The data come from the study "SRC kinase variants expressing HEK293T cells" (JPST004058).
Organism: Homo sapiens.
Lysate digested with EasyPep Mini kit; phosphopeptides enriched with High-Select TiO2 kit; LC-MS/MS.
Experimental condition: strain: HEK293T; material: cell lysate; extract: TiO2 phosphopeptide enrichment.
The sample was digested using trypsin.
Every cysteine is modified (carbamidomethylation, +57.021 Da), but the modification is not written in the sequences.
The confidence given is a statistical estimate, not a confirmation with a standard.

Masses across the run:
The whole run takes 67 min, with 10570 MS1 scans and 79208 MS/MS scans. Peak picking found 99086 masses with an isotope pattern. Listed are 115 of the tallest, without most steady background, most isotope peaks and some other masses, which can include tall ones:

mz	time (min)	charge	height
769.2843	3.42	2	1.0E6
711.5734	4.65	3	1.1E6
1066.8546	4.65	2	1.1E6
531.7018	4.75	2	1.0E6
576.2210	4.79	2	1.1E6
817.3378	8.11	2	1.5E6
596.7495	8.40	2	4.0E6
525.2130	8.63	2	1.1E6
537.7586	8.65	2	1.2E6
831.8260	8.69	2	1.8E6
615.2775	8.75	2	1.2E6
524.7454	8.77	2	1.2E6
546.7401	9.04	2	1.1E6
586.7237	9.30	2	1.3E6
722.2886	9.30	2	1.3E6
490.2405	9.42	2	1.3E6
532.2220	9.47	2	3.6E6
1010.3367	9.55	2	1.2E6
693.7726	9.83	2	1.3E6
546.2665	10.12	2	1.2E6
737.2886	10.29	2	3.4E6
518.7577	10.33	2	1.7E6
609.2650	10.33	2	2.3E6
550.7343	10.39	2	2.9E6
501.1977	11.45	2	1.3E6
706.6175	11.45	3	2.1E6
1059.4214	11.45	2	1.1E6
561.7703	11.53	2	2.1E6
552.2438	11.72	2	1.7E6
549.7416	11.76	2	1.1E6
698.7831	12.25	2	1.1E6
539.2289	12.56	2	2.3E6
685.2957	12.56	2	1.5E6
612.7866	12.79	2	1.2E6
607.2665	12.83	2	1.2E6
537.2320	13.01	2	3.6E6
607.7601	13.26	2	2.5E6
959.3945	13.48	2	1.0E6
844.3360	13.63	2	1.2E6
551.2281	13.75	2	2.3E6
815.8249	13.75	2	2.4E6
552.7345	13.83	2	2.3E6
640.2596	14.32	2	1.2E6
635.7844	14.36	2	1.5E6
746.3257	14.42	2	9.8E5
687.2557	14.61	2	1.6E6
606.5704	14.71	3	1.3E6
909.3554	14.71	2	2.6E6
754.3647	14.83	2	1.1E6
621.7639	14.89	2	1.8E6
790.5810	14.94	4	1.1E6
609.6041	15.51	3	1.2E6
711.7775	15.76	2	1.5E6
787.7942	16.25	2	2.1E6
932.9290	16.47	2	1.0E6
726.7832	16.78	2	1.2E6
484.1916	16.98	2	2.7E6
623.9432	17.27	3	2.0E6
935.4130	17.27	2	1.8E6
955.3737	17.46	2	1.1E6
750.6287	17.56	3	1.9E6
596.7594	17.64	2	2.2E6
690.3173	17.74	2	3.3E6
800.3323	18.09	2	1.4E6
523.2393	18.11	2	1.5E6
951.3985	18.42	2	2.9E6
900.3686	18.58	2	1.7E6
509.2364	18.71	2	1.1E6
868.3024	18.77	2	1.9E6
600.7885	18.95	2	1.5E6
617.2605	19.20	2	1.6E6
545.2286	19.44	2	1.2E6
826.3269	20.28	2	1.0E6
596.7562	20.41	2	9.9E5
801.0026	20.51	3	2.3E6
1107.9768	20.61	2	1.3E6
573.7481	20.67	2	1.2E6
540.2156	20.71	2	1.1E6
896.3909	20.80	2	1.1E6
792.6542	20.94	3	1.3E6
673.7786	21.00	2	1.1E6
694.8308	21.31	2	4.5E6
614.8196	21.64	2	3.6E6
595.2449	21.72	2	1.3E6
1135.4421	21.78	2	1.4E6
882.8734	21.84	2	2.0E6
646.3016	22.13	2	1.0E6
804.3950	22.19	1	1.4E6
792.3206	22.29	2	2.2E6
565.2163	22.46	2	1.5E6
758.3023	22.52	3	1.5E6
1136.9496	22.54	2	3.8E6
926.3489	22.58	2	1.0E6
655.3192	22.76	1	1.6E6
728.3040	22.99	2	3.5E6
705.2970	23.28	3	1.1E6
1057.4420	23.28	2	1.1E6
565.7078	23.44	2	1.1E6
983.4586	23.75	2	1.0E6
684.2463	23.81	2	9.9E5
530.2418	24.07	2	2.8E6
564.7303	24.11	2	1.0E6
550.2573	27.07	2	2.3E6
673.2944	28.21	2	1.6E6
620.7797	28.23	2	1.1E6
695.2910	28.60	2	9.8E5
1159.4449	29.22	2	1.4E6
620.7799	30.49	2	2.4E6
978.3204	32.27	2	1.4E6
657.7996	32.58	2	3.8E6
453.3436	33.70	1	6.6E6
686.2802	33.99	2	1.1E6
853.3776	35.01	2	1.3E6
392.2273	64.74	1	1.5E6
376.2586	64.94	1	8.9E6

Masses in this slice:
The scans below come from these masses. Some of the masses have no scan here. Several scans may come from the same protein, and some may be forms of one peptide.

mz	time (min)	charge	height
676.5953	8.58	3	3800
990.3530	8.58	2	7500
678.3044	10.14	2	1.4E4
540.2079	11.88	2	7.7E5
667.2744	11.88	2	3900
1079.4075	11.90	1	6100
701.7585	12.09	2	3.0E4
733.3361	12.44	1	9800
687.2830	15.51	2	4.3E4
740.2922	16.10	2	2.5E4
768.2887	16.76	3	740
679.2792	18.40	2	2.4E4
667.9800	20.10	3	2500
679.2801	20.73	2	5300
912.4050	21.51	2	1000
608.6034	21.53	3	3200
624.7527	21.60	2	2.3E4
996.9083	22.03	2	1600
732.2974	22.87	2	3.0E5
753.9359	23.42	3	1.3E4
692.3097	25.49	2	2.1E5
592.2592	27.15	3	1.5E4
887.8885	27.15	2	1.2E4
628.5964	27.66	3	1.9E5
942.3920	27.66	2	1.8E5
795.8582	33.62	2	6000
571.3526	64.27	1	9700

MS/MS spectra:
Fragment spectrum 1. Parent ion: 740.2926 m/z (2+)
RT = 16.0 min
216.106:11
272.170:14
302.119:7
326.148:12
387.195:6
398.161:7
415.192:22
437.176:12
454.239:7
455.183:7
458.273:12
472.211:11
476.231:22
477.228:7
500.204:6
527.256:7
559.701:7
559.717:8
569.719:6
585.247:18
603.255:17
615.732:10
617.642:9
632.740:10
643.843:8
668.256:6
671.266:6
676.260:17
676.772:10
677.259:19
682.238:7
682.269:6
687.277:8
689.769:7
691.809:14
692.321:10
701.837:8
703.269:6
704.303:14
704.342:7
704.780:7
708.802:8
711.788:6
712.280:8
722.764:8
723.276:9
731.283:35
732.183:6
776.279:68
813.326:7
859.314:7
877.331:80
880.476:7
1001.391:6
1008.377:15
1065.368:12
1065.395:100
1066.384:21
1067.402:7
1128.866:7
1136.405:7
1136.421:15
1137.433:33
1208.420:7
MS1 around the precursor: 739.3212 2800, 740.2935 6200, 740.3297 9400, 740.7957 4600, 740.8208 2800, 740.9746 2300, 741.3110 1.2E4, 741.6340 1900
Peak assignments: [(272.170, "y2 +PR"), (476.231, "y4 +GM(ox)"), (776.279, "y6 +GY(ph)"), (877.331, "y7 +T"), (1008.377, "y8 +M"), (1065.395, "y9 +G"), (1136.421, "y10 +A"), (632.740, "y11++ +Q"), (676.260, "y12++ +S"), (711.788, "y13++ +A"), (415.192, "b5"), (472.211, "b6 +G"), (603.255, "b7 +M"), (704.303, "b8 +T"), (1208.420, "b12"), (712.280, "y6-CH4SO"), (813.326, "y7-CH4SO"), (859.314, "y7-H2O"), (1001.391, "y9-CH4SO"), (559.717, "y10-H2O++"), (703.269, "y13-NH3++"), (326.148, "b4-H2O"), (398.161, "b5-NH3"), (455.183, "b6-NH3"), (585.247, "b7-H2O"), (687.277, "b8-NH3"), (731.283, "p-H2O++"), (302.119, "int. GM(ox)P")]
Best hit: GASQAGMTGY(ph)GM(ox)PR
Probability: 99%

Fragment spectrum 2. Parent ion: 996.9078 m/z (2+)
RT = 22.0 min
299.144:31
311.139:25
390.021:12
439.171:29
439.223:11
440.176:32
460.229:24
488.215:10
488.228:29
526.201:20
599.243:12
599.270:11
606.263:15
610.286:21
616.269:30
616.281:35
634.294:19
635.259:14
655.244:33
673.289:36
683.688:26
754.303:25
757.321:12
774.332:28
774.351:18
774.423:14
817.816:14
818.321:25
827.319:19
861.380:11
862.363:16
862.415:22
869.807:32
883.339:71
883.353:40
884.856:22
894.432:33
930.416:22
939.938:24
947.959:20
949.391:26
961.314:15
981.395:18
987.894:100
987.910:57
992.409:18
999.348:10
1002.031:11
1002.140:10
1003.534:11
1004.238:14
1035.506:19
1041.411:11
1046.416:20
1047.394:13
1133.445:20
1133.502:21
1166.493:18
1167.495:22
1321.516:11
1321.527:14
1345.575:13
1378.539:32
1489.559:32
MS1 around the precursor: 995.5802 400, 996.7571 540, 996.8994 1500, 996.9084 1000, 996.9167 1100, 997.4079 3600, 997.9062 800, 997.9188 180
Peak assignments: [(439.171, "y3 +S(ph)PR"), (526.201, "y4 +S"), (655.244, "y5 +E"), (827.319, "y7 +TA"), (817.816, "y15++"), (883.339, "y16++ +M"), (488.215, "b5"), (616.281, "b6 +Q"), (673.289, "b7 +G"), (774.351, "b8 +T"), (861.380, "b9 +S"), (1166.493, "b12 +SSM"), (599.243, "b6-NH3"), (757.321, "b8-NH3"), (930.416, "b10-H2O"), (1321.527, "b14-NH3"), (987.894, "p-H2O++"), (818.321, "y15++ M+1"), (1167.495, "b12 M+1")]
Best hit: GAVMEQGTSSSMTAESS(ph)PR
Probability: 90%
Other candidates: GAVMEQGTSSSMTAES(ph)SPR (prob. 10%)
Positional isomers that this scan does not fully resolve.

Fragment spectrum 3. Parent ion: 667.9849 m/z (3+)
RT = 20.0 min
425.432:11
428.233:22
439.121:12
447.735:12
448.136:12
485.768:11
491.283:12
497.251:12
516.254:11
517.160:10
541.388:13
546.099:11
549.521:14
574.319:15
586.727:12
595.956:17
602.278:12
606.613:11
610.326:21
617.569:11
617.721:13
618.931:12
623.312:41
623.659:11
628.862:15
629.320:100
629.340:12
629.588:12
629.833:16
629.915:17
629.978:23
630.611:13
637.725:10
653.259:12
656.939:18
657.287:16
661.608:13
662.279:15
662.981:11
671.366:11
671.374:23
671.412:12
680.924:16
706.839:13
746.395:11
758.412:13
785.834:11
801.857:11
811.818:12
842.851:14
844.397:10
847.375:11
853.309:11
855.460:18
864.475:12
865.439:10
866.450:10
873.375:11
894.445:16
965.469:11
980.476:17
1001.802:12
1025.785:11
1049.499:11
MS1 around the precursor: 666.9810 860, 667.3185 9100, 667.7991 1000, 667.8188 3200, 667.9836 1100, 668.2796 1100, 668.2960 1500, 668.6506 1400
Peak assignments: [(574.319, "y6"), (671.374, "y7 +P"), (758.412, "y8 +S"), (855.460, "y9 +P"), (428.233, "y9++"), (610.326, "b5"), (980.476, "b9"), (746.395, "b7-H2O"), (1049.499, "b10-H3PO4"), (657.287, "b12-H2O++")]
Best hit: VRQPEGPESS(ph)PSPAGAVEK
Probability: 80%
Other candidates: VRQPEGPES(ph)SPSPAGAVEK (prob. 10%)
Positional isomers that this scan does not fully resolve.

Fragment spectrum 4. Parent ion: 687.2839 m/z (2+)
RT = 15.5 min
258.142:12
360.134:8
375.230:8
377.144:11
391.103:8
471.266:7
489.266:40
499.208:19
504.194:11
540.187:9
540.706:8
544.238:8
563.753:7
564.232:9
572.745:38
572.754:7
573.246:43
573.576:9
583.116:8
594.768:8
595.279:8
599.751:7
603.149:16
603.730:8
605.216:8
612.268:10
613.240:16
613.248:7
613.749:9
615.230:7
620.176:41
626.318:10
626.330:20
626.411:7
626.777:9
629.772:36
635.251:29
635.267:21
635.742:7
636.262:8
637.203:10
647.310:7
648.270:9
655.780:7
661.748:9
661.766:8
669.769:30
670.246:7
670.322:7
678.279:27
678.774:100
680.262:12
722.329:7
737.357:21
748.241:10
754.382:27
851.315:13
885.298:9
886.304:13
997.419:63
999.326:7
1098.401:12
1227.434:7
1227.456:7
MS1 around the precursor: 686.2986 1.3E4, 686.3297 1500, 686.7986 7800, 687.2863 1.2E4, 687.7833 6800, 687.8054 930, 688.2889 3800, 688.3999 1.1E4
Peak assignments: [(375.230, "y3 +VEK"), (489.266, "y4 +N"), (626.330, "y5 +H"), (754.382, "y6 +Q"), (997.419, "y7 +Y(ph)"), (499.208, "y7++"), (572.745, "y8++ +F"), (629.772, "y9++ +N"), (377.144, "b3 +DNF"), (620.176, "b4 +Y(ph)"), (748.241, "b5 +Q"), (885.298, "b6 +H"), (999.326, "b7 +N"), (1098.401, "b8 +V"), (1227.456, "b9 +E"), (258.142, "y2-H2O"), (737.357, "y6-NH3"), (564.232, "y8-NH3++"), (603.149, "b4-NH3"), (540.706, "b8-H2O++"), (605.216, "b9-H2O++"), (678.279, "p-H2O++"), (678.774, "p-NH3++"), (391.103, "int. FY(ph)"), (573.246, "y8++ M+1")]
Best hit: DNFY(ph)QHNVEK
Probability: 99%

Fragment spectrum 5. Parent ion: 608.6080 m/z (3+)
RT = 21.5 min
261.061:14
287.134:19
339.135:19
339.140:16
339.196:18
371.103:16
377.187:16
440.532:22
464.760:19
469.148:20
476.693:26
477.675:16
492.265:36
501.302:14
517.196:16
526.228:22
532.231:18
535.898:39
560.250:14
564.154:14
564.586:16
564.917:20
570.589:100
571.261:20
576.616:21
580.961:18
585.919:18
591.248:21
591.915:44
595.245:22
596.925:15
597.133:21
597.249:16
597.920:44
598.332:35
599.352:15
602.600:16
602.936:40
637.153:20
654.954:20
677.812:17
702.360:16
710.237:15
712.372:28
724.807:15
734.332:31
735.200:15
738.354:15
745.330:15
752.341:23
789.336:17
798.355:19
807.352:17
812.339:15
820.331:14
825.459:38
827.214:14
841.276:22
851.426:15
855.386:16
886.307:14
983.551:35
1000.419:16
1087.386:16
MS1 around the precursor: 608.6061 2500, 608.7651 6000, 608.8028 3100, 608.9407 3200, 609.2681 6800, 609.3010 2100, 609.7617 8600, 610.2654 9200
Peak assignments: [(598.332, "y5"), (712.372, "y6 +N"), (825.459, "y7 +L"), (492.265, "y9++ +GT"), (677.812, "y11++ +Y(ph)Q"), (855.386, "y14++ +PEE"), (570.589, "y14+++"), (841.276, "b6"), (602.600, "p-H2O+++"), (602.936, "p-NH3+++")]
Best hit: NPEEY(ph)QGTLNSHLNK
Probability: 90%

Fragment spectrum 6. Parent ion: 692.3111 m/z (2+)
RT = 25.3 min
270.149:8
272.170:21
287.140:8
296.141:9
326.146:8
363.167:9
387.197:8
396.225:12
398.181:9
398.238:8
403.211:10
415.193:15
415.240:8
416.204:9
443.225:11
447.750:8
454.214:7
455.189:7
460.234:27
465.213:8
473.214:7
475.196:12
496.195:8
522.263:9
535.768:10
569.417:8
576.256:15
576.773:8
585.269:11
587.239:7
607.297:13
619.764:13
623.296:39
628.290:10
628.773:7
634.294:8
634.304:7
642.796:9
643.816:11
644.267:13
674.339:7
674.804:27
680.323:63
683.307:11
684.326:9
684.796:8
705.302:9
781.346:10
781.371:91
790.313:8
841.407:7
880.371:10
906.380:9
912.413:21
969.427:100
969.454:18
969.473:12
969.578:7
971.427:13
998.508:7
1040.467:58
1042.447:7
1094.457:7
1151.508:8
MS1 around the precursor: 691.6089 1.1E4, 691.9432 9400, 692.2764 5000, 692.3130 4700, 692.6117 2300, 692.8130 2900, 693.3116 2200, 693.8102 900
Against scan 1, the neutral mass is about 95.96 Da lighter. The peaks in common include that scan's b5 and y2. Shifted by that mass: scan 1's y6 to 680.323, y7 to 781.371, y8 to 912.413, y9 to 969.427, y10 to 1040.467.
Peak assignments: [(272.170, "y2 +PR"), (403.211, "y3 +M"), (460.234, "y4 +G"), (623.296, "y5 +Y"), (680.323, "y6 +G"), (781.371, "y7 +T"), (912.413, "y8 +M"), (969.427, "y9 +G"), (1040.467, "y10 +A"), (628.290, "y12++ +SQ"), (415.193, "b5"), (1151.508, "y11-NH3"), (576.256, "y11-NH3++"), (619.764, "y12-NH3++"), (326.146, "b4-H2O"), (455.189, "b6-NH3"), (906.380, "b10-H2O"), (1094.457, "b12-H2O"), (387.197, "a5"), (683.307, "p-H2O++")]
Best hit: GASQAGMTGYGMPR
Probability: 99%

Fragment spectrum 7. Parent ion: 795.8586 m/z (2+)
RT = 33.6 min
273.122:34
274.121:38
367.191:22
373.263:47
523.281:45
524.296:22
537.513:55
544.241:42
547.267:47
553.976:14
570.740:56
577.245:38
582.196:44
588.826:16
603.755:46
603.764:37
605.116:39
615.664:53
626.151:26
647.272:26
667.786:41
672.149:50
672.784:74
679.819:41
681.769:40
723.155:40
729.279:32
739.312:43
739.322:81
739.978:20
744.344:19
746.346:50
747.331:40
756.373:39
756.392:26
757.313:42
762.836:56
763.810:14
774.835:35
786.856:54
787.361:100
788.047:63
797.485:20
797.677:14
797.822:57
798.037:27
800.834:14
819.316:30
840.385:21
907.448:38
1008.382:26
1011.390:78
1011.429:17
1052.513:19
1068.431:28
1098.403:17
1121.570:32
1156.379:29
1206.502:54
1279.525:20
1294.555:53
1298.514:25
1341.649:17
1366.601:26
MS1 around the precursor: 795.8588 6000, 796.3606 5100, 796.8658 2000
Peak assignments: no assignments
Best hit: no peptide assigned

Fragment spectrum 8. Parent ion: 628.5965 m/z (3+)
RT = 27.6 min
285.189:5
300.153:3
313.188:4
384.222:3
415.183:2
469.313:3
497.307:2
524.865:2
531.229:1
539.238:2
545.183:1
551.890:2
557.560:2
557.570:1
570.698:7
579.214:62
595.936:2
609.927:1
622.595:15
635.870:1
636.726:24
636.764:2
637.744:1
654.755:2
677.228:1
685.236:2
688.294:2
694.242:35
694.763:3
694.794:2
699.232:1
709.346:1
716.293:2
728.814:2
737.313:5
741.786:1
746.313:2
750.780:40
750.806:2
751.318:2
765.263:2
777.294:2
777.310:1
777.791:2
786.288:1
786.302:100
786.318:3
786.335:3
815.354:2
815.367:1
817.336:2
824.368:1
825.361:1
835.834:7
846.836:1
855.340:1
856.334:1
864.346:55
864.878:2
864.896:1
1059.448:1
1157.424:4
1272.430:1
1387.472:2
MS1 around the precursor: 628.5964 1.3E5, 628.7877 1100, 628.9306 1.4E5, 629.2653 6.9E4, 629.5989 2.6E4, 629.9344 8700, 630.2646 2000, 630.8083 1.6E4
Peak assignments: [(688.294, "y4"), (817.336, "y5 +E"), (1157.424, "y7 +PY(ph)"), (579.214, "y7++"), (1272.430, "y8 +D"), (636.726, "y8++"), (1387.472, "y9 +D"), (694.242, "y9++"), (750.780, "y10++ +L"), (786.302, "y11++ +A"), (835.834, "y12++ +V"), (557.560, "y12+++"), (864.346, "y13++ +G"), (313.188, "b4"), (384.222, "b5 +A"), (497.307, "b6 +L"), (855.340, "b14++"), (570.698, "y7-NH3++"), (685.236, "y9-H2O++"), (741.786, "y10-H2O++"), (777.294, "y11-H2O++"), (777.791, "y11-NH3++"), (709.346, "b8-H2O"), (469.313, "a6"), (595.936, "p-H3PO4+++"), (622.595, "p-H2O+++"), (300.153, "int. ALD"), (415.183, "int. ALDD")]
Best hit: GVGVALDDPY(ph)ENY(ph)RR
Probability: 99%

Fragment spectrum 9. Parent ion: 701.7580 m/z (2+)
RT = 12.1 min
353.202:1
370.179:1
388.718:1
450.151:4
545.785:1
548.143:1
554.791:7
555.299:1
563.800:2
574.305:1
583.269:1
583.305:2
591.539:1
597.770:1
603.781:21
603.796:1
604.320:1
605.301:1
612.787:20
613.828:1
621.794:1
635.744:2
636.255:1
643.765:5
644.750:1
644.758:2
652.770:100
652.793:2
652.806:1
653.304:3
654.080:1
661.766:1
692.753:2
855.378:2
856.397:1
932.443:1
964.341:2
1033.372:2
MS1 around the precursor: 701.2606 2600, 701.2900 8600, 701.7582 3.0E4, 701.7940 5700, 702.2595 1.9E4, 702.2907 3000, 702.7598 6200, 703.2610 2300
Peak assignments: [(855.378, "y6"), (964.341, "b7"), (450.151, "b4-H3PO4"), (1033.372, "b8-H3PO4"), (652.770, "p-H3PO4++"), (692.753, "p-H2O++")]
Best hit: S(ph)RGS(ph)PRYS(ph)PR
Probability: 40%
Other candidates: S(ph)RGS(ph)PRY(ph)SPR (prob. 5%); S(ph)RGSPRY(ph)S(ph)PR (prob. 5%); SRGS(ph)PRY(ph)S(ph)PR (prob. 5%); none of these (prob. 45%)
Positional isomers that this scan does not fully resolve.

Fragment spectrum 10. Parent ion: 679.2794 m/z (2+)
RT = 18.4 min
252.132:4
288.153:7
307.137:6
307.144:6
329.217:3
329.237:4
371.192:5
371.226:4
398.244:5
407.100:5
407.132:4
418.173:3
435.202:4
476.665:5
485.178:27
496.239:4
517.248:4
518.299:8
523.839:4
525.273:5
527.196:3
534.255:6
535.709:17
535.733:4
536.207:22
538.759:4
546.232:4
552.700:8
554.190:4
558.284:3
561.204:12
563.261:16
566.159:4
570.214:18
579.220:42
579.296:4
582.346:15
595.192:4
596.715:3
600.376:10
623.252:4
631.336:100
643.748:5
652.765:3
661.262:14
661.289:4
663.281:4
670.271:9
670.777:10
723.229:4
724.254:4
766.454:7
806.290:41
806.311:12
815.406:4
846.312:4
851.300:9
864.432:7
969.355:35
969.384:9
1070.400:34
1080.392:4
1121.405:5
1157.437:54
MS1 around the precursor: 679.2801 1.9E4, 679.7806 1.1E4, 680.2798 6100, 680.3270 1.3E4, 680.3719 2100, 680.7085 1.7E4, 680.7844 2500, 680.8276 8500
Peak assignments: [(307.144, "y2 +CK"), (435.202, "y3 +Q"), (563.261, "y4 +Q"), (806.290, "y5 +Y(ph)"), (969.355, "y6 +Y"), (485.178, "y6++"), (1070.400, "y7 +T"), (535.709, "y7++"), (1157.437, "y8 +S"), (579.220, "y8++"), (288.153, "b3 +SLS"), (418.173, "y3-NH3"), (546.232, "y4-NH3"), (476.665, "y6-NH3++"), (527.196, "y7-NH3++"), (570.214, "y8-H2O++"), (371.192, "b4-H2O"), (534.255, "b5-H2O"), (670.271, "p-H2O++"), (407.100, "int. YY(ph)"), (536.207, "y7++ M+1"), (670.777, "p-H2O++ M+1")]
Best hit: SLSTYY(ph)QQCK
Probability: 99%

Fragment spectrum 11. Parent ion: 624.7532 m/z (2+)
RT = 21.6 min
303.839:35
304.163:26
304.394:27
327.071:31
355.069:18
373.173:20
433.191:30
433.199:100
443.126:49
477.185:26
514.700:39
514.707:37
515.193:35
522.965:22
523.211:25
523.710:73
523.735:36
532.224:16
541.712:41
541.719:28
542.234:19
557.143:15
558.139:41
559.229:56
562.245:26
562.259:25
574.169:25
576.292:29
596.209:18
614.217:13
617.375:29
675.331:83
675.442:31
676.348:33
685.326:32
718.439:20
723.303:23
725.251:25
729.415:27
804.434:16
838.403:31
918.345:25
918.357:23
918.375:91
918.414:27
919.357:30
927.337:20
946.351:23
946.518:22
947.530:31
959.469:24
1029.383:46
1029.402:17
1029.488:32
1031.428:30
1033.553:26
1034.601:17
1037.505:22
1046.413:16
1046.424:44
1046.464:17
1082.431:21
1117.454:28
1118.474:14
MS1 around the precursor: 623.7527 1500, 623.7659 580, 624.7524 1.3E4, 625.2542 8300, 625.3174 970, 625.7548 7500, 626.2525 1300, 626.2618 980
Peak assignments: [(304.163, "y2 +ER"), (433.199, "y3 +E"), (562.245, "y4 +E"), (675.331, "y5 +L"), (918.357, "y6 +Y(ph)"), (1046.424, "y7 +Q"), (523.710, "y7++"), (1117.454, "y8 +A"), (559.229, "y8++"), (574.169, "b4"), (1029.383, "y7-NH3"), (514.707, "y7-H2O++"), (515.193, "y7-NH3++"), (557.143, "b4-NH3"), (927.337, "b7-H2O"), (614.217, "int. QY(ph)LE")]
Best hit: MAQY(ph)LEEER
Probability: 99%

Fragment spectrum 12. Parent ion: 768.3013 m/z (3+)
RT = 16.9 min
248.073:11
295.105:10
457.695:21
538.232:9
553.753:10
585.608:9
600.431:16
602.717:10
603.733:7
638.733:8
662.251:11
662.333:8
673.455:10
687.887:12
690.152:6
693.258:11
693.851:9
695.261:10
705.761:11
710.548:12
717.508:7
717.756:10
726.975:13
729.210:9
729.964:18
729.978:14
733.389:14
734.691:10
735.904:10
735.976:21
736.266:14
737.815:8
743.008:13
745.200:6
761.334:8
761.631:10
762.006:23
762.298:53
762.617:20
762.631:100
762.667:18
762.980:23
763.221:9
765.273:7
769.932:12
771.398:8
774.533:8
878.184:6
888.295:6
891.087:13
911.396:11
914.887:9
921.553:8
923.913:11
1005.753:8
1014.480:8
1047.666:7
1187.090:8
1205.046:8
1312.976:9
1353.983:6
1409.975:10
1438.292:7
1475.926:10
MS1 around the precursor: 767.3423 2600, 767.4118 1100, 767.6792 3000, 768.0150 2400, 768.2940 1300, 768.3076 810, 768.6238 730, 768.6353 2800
Peak assignments: no assignments
Best hit: none found

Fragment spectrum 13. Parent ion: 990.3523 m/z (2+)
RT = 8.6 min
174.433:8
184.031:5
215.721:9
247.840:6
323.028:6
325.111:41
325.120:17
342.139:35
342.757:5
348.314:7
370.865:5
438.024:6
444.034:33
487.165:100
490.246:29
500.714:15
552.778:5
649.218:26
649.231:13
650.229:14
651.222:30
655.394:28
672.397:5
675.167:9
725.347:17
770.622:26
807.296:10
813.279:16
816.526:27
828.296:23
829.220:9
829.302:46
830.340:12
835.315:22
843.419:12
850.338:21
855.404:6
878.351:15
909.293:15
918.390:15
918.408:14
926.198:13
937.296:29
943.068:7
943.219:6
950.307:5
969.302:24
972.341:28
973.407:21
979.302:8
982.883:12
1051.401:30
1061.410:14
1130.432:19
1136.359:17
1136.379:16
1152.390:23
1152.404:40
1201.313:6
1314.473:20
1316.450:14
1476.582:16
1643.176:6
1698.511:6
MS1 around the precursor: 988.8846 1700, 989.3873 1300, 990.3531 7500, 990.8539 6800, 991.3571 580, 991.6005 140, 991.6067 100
Peak assignments: no assignments
Best hit: none found

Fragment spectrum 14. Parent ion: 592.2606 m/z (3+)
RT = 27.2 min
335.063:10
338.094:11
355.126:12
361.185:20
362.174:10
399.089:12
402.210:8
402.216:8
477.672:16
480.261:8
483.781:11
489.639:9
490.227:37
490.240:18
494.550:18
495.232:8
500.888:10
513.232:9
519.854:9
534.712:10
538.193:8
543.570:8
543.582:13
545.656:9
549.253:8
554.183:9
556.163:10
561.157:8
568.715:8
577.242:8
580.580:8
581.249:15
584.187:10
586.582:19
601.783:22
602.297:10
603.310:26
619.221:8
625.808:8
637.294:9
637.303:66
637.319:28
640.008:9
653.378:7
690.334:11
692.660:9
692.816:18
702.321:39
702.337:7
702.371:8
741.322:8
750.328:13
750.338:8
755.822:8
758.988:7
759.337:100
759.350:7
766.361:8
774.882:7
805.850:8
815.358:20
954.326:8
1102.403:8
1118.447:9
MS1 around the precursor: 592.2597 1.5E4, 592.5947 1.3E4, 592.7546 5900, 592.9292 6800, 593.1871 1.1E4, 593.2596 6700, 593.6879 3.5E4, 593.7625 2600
Peak assignments: [(361.185, "y3 +ADR"), (490.227, "y4 +E"), (603.310, "y5 +L"), (690.334, "y6 +S"), (402.216, "y7++ +L"), (480.261, "y8++ +R"), (601.783, "y9++ +Y(ph)"), (637.303, "y10++ +A"), (759.337, "y12++ +DE"), (692.816, "y11-H2O++"), (750.328, "y12-H2O++"), (355.126, "b3-H2O"), (954.326, "b7-H2O"), (477.672, "b7-H2O++"), (534.712, "b8-NH3++"), (586.582, "p-NH3+++")]
Best hit: EQDEAY(ph)RLSLEADR
Probability: 99%

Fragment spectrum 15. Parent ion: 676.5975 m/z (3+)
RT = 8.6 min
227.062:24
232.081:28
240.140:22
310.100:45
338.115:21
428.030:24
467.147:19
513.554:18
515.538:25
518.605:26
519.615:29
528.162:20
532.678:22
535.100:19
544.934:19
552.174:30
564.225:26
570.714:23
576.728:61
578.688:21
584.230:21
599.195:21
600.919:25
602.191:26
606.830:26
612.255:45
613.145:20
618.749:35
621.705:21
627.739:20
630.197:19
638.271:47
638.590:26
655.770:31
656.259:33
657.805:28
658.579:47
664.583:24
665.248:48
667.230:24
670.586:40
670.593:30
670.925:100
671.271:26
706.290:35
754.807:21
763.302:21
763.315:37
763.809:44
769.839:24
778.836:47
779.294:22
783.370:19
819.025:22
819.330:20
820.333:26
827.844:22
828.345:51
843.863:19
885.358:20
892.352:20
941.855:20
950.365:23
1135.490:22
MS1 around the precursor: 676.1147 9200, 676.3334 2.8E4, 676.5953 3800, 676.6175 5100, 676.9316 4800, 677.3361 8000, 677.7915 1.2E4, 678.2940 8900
Peak assignments: [(576.728, "y9++"), (612.255, "y10++ +A"), (655.770, "y11++ +S"), (706.290, "y12++ +T"), (763.315, "y13++ +N"), (827.844, "y14++ +E"), (892.352, "y15++ +E"), (754.807, "y13-NH3++"), (778.836, "y14-H3PO4++"), (819.330, "y14-NH3++"), (227.062, "b2-H2O"), (599.195, "b5-H2O"), (670.593, "p-H2O+++"), (670.925, "p-NH3+++")]
Best hit: EDEENTSAADHS(ph)EEEKK
Probability: 85%
Other candidates: none of these (prob. 15%)

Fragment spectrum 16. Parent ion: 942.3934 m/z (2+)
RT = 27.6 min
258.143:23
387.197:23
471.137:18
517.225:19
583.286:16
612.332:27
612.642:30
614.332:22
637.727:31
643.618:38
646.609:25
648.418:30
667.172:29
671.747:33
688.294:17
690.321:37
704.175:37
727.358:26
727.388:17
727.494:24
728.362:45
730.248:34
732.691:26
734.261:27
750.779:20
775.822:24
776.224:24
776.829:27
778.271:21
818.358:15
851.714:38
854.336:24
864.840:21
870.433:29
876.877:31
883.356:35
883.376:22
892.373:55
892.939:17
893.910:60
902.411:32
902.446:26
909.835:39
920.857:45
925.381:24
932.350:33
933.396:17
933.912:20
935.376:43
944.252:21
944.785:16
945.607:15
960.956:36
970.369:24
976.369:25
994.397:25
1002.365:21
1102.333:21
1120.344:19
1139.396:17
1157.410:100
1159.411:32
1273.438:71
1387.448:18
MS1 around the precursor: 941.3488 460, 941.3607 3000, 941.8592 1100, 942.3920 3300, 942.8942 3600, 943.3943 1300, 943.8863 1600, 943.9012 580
Same neutral mass as scan 8, at another charge and at about the same time. Recurring here: scan 8's y4, y7, y9 and y10++.
Peak assignments: [(688.294, "y4"), (1157.410, "y7 +PY(ph)E"), (1387.448, "y9 +DD"), (750.779, "y10++ +L"), (612.332, "b7"), (727.358, "b8 +D"), (1139.396, "y7-H2O")]
Best hit: GVGVALDDPY(ph)ENY(ph)RR
Probability: 90%

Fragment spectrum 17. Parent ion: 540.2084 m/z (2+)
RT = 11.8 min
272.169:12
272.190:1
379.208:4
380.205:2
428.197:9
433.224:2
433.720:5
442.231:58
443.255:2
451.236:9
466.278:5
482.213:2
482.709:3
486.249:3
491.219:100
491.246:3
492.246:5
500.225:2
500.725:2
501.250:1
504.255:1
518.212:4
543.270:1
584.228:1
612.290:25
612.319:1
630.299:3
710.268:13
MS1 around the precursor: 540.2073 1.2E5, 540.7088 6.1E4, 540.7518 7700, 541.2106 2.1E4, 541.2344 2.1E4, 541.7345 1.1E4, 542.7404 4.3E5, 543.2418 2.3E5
Peak assignments: [(272.169, "y2 +PR"), (428.197, "y6++"), (504.255, "y4-H3PO4"), (584.228, "y4-H2O"), (379.208, "y6-H3PO4++"), (380.205, "b4-H3PO4"), (543.270, "b5-H3PO4"), (710.268, "b6-H3PO4"), (491.219, "p-H3PO4++")]
Best hit: GS(ph)PRYS(ph)PR
Probability: 99%

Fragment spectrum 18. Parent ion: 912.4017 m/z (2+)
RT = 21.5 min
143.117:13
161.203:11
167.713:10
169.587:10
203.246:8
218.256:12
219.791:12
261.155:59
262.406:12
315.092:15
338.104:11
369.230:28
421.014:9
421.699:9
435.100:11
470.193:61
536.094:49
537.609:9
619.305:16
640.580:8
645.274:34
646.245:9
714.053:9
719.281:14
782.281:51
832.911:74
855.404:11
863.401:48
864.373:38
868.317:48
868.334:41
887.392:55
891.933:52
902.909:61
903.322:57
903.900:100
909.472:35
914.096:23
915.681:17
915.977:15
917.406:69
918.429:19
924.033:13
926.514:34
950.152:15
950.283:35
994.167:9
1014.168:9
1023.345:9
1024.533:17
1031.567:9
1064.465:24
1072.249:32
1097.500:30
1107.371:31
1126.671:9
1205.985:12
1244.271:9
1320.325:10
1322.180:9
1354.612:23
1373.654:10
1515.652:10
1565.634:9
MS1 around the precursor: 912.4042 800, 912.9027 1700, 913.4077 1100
Peak assignments: [(261.155, "y2 +NK"), (926.514, "y8"), (1354.612, "y11 +Y(ph)QG"), (470.193, "b4"), (909.472, "y8-NH3"), (863.401, "p-H3PO4++"), (903.900, "p-NH3++")]
Best hit: NPEEY(ph)QGTLNSHLNK
Probability: 55%
Other candidates: none of these (prob. 45%)

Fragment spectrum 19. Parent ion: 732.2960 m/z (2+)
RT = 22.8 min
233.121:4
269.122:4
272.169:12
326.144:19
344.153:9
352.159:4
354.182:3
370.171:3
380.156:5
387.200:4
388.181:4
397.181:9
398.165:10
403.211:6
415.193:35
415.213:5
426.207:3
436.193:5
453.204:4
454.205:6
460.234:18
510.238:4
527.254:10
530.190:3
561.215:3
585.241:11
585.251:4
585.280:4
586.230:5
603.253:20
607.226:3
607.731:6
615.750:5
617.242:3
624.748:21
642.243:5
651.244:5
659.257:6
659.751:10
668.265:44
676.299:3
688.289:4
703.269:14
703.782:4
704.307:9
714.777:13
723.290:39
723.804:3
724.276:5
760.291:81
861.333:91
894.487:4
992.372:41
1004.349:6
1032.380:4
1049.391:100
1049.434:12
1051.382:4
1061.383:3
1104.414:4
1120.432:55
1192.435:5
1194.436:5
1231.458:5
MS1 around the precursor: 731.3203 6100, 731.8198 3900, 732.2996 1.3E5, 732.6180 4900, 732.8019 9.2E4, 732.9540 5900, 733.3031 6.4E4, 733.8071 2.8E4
Relative to scan 1, this peptide measures about 15.99 Da lighter. Recurring here: scan 1's b5, b7, b8 and y2. Moved by the same mass: scan 1's y4 to 460.234, y6 to 760.291, y7 to 861.333, y8 to 992.372, y9 to 1049.391.
Peak assignments: [(272.169, "y2 +PR"), (403.211, "y3 +M"), (460.234, "y4 +G"), (703.269, "y5 +Y(ph)"), (760.291, "y6 +G"), (861.333, "y7 +T"), (992.372, "y8 +M"), (1049.391, "y9 +G"), (1120.432, "y10 +A"), (624.748, "y11++ +Q"), (668.265, "y12++ +S"), (703.782, "y13++ +A"), (344.153, "b4"), (415.193, "b5 +A"), (603.253, "b7 +GM"), (704.307, "b8 +T"), (1004.349, "b10 +GY(ph)"), (1061.383, "b11 +G"), (1032.380, "y9-NH3"), (1231.458, "y11-NH3"), (615.750, "y11-H2O++"), (659.257, "y12-H2O++"), (659.751, "y12-NH3++"), (326.144, "b4-H2O"), (397.181, "b5-H2O"), (398.165, "b5-NH3"), (454.205, "b6-H2O"), (585.241, "b7-H2O"), (586.230, "b7-NH3"), (387.200, "a5"), (723.290, "p-H2O++")]
Best hit: GASQAGMTGY(ph)GMPR
Probability: 99%

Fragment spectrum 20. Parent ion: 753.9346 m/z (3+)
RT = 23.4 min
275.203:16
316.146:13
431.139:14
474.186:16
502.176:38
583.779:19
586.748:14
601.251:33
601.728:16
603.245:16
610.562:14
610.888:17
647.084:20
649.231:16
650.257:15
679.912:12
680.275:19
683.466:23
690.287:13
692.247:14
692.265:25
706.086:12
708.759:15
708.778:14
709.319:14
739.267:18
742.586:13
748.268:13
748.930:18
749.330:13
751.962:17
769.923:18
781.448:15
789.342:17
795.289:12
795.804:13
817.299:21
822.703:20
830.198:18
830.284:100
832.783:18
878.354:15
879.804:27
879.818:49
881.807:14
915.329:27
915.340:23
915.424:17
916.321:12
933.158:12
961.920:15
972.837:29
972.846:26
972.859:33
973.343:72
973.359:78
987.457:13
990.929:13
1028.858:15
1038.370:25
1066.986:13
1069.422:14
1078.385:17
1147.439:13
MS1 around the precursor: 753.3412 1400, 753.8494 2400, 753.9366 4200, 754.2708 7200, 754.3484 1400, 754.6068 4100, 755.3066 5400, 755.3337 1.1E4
Peak assignments: [(708.759, "y11++"), (830.284, "y12++ +Y(ph)"), (879.818, "y13++ +V"), (915.329, "y14++ +A"), (972.846, "y15++ +D"), (431.139, "b4"), (502.176, "b5 +A"), (601.251, "b6 +V"), (1028.858, "y16-NH3++"), (748.268, "p-NH3+++")]
Best hit: DAEDAVY(ph)GRDGYDY(ph)DGYR
Probability: 30%
Other candidates: DAEDAVY(ph)GRDGY(ph)DYDGYR (prob. 30%); DAEDAVY(ph)GRDGYDYDGY(ph)R (prob. 10%); DAEDAVYGRDGY(ph)DY(ph)DGYR (prob. 5%); none of these (prob. 25%)
Positional isomers that this scan does not fully resolve.

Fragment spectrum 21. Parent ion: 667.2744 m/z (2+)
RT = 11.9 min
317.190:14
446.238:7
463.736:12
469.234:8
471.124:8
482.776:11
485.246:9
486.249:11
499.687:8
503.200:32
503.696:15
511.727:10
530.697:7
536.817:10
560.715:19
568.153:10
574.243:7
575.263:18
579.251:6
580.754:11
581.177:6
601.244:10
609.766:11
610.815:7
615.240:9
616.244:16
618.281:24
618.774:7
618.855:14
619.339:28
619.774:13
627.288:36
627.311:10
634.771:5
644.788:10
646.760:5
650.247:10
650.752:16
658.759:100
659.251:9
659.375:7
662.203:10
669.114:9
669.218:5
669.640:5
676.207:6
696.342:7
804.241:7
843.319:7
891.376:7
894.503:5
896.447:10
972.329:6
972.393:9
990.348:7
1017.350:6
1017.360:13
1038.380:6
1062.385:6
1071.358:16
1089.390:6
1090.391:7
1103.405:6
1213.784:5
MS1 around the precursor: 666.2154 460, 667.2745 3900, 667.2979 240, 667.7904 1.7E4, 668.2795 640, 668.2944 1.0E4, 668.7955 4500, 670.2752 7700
Peak assignments: [(317.190, "y3 +AAR"), (446.238, "y4 +E"), (503.200, "y7++ +RY(ph)C"), (560.715, "y8++ +D"), (485.246, "b4"), (1017.350, "b7 +Y(ph)CE"), (1103.405, "y8-NH3"), (601.244, "y9-H2O++"), (1071.358, "b8-NH3"), (618.281, "p-H3PO4++"), (658.759, "p-NH3++")]
Best hit: NVDRY(ph)CEAAR
Probability: 99%

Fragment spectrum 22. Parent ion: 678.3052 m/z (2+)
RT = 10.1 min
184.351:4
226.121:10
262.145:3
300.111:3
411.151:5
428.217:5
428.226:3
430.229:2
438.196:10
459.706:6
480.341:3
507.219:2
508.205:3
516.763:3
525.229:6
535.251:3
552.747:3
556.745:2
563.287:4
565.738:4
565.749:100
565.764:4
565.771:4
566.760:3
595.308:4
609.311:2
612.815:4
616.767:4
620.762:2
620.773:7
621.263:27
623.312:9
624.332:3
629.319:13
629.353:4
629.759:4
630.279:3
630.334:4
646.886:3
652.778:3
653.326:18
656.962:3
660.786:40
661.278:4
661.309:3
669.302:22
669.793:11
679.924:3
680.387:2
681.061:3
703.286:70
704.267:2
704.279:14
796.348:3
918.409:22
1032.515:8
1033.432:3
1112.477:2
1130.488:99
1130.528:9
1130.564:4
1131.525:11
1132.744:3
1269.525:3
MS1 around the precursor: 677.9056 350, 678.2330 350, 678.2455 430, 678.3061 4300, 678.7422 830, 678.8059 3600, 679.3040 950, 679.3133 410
Peak assignments: [(703.286, "y5"), (918.409, "y7 +SK"), (459.706, "y7++"), (1033.432, "y8 +D"), (1130.488, "y9 +P"), (565.749, "y9++"), (226.121, "b2 +PQ"), (438.196, "b4 +PD"), (525.229, "b5 +S"), (653.326, "b6 +K"), (1112.477, "y9-H2O"), (556.745, "y9-H2O++"), (620.773, "y10-H2O++"), (621.263, "y10-NH3++"), (507.219, "b5-H2O"), (508.205, "b5-NH3"), (629.319, "p-H3PO4++"), (669.302, "p-H2O++"), (669.793, "p-NH3++"), (428.217, "int. PDSK")]
Best hit: PQPDSKPTY(ph)SR
Probability: 75%
Other candidates: PQPDSKPT(ph)YSR (prob. 10%); PQPDSKPTYS(ph)R (prob. 10%)
Positional isomers that this scan does not fully resolve.

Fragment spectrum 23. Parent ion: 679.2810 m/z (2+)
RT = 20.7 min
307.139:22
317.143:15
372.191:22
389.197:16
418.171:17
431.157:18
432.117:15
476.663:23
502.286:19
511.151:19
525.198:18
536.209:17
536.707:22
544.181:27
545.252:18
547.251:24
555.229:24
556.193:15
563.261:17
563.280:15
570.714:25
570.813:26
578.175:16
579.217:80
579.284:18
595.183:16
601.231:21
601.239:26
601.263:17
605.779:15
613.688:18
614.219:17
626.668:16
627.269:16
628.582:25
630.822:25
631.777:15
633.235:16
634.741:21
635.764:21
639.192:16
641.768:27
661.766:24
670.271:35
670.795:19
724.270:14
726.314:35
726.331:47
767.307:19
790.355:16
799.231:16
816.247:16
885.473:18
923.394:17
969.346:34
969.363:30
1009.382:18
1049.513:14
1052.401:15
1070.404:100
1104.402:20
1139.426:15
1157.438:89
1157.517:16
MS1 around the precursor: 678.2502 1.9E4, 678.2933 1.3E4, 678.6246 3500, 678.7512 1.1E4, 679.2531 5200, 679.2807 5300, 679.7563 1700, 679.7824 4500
Same precursor as scan 10, but 2 min later. A modification may sit on another residue here, which would move the fragments between the two sites. Recurring here: scan 10's y2, y4, y6, y7, y8 and y8++.
Peak assignments: [(307.139, "y2 +CK"), (563.261, "y4 +QQ"), (726.331, "y5 +Y"), (969.346, "y6 +Y(ph)"), (1070.404, "y7 +T"), (1157.438, "y8 +S"), (579.217, "y8++"), (635.764, "y9++ +L"), (389.197, "b4"), (418.171, "y3-NH3"), (545.252, "y4-H2O"), (476.663, "y6-NH3++"), (1052.401, "y7-H2O"), (1139.426, "y8-H2O"), (570.714, "y8-NH3++"), (614.219, "b5-H2O"), (670.271, "p-H2O++"), (432.117, "int. STY(ph)"), (595.183, "int. STY(ph)Y")]
Best hit: SLSTY(ph)YQQCK
Probability: 99%

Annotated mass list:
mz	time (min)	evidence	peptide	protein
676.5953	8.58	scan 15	EDEENTSAADHS(ph)EEEKK	TCF3 (or a close relative)
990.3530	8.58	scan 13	unlabelled	-
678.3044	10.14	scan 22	PQPDSKPTY(ph)SR (site uncertain)	BAZ1A
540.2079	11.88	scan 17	GS(ph)PRYS(ph)PR	SRSF1
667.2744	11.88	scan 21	NVDRY(ph)CEAAR	CLK1
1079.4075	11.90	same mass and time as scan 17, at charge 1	GS(ph)PRYS(ph)PR	SRSF1
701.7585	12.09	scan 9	S(ph)RGS(ph)PRYS(ph)PR (only a guess)	SRSF1, if the peptide is right
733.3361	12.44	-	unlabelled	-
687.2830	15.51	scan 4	DNFY(ph)QHNVEK	PARG
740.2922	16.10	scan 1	GASQAGMTGY(ph)GM(ox)PR	TAGLN2 (or a close relative)
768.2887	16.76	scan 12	unlabelled	-
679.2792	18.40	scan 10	SLSTYY(ph)QQCK	MAP3K7
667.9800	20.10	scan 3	VRQPEGPESS(ph)PSPAGAVEK (site uncertain)	KLRG2
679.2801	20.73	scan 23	SLSTY(ph)YQQCK	MAP3K7
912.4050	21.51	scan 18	NPEEY(ph)QGTLNSHLNK (uncertain)	IBTK, if the peptide is right
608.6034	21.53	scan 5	NPEEY(ph)QGTLNSHLNK	IBTK
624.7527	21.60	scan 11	MAQY(ph)LEEER	CCDC6
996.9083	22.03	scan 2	GAVMEQGTSSSMTAESS(ph)PR (site uncertain)	WNK2
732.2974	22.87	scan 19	GASQAGMTGY(ph)GMPR	TAGLN2 (or a close relative)
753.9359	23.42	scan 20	DAEDAVY(ph)GRDGYDY(ph)DGYR (only a guess)	SRSF1, if the peptide is right
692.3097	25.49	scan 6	GASQAGMTGYGMPR	TAGLN2 (or a close relative)
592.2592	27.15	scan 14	EQDEAY(ph)RLSLEADR	FAF1
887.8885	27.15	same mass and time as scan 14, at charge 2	EQDEAY(ph)RLSLEADR	FAF1
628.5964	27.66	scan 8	GVGVALDDPY(ph)ENY(ph)RR	CHERP
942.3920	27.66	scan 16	GVGVALDDPY(ph)ENY(ph)RR	CHERP
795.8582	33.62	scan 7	unlabelled	-
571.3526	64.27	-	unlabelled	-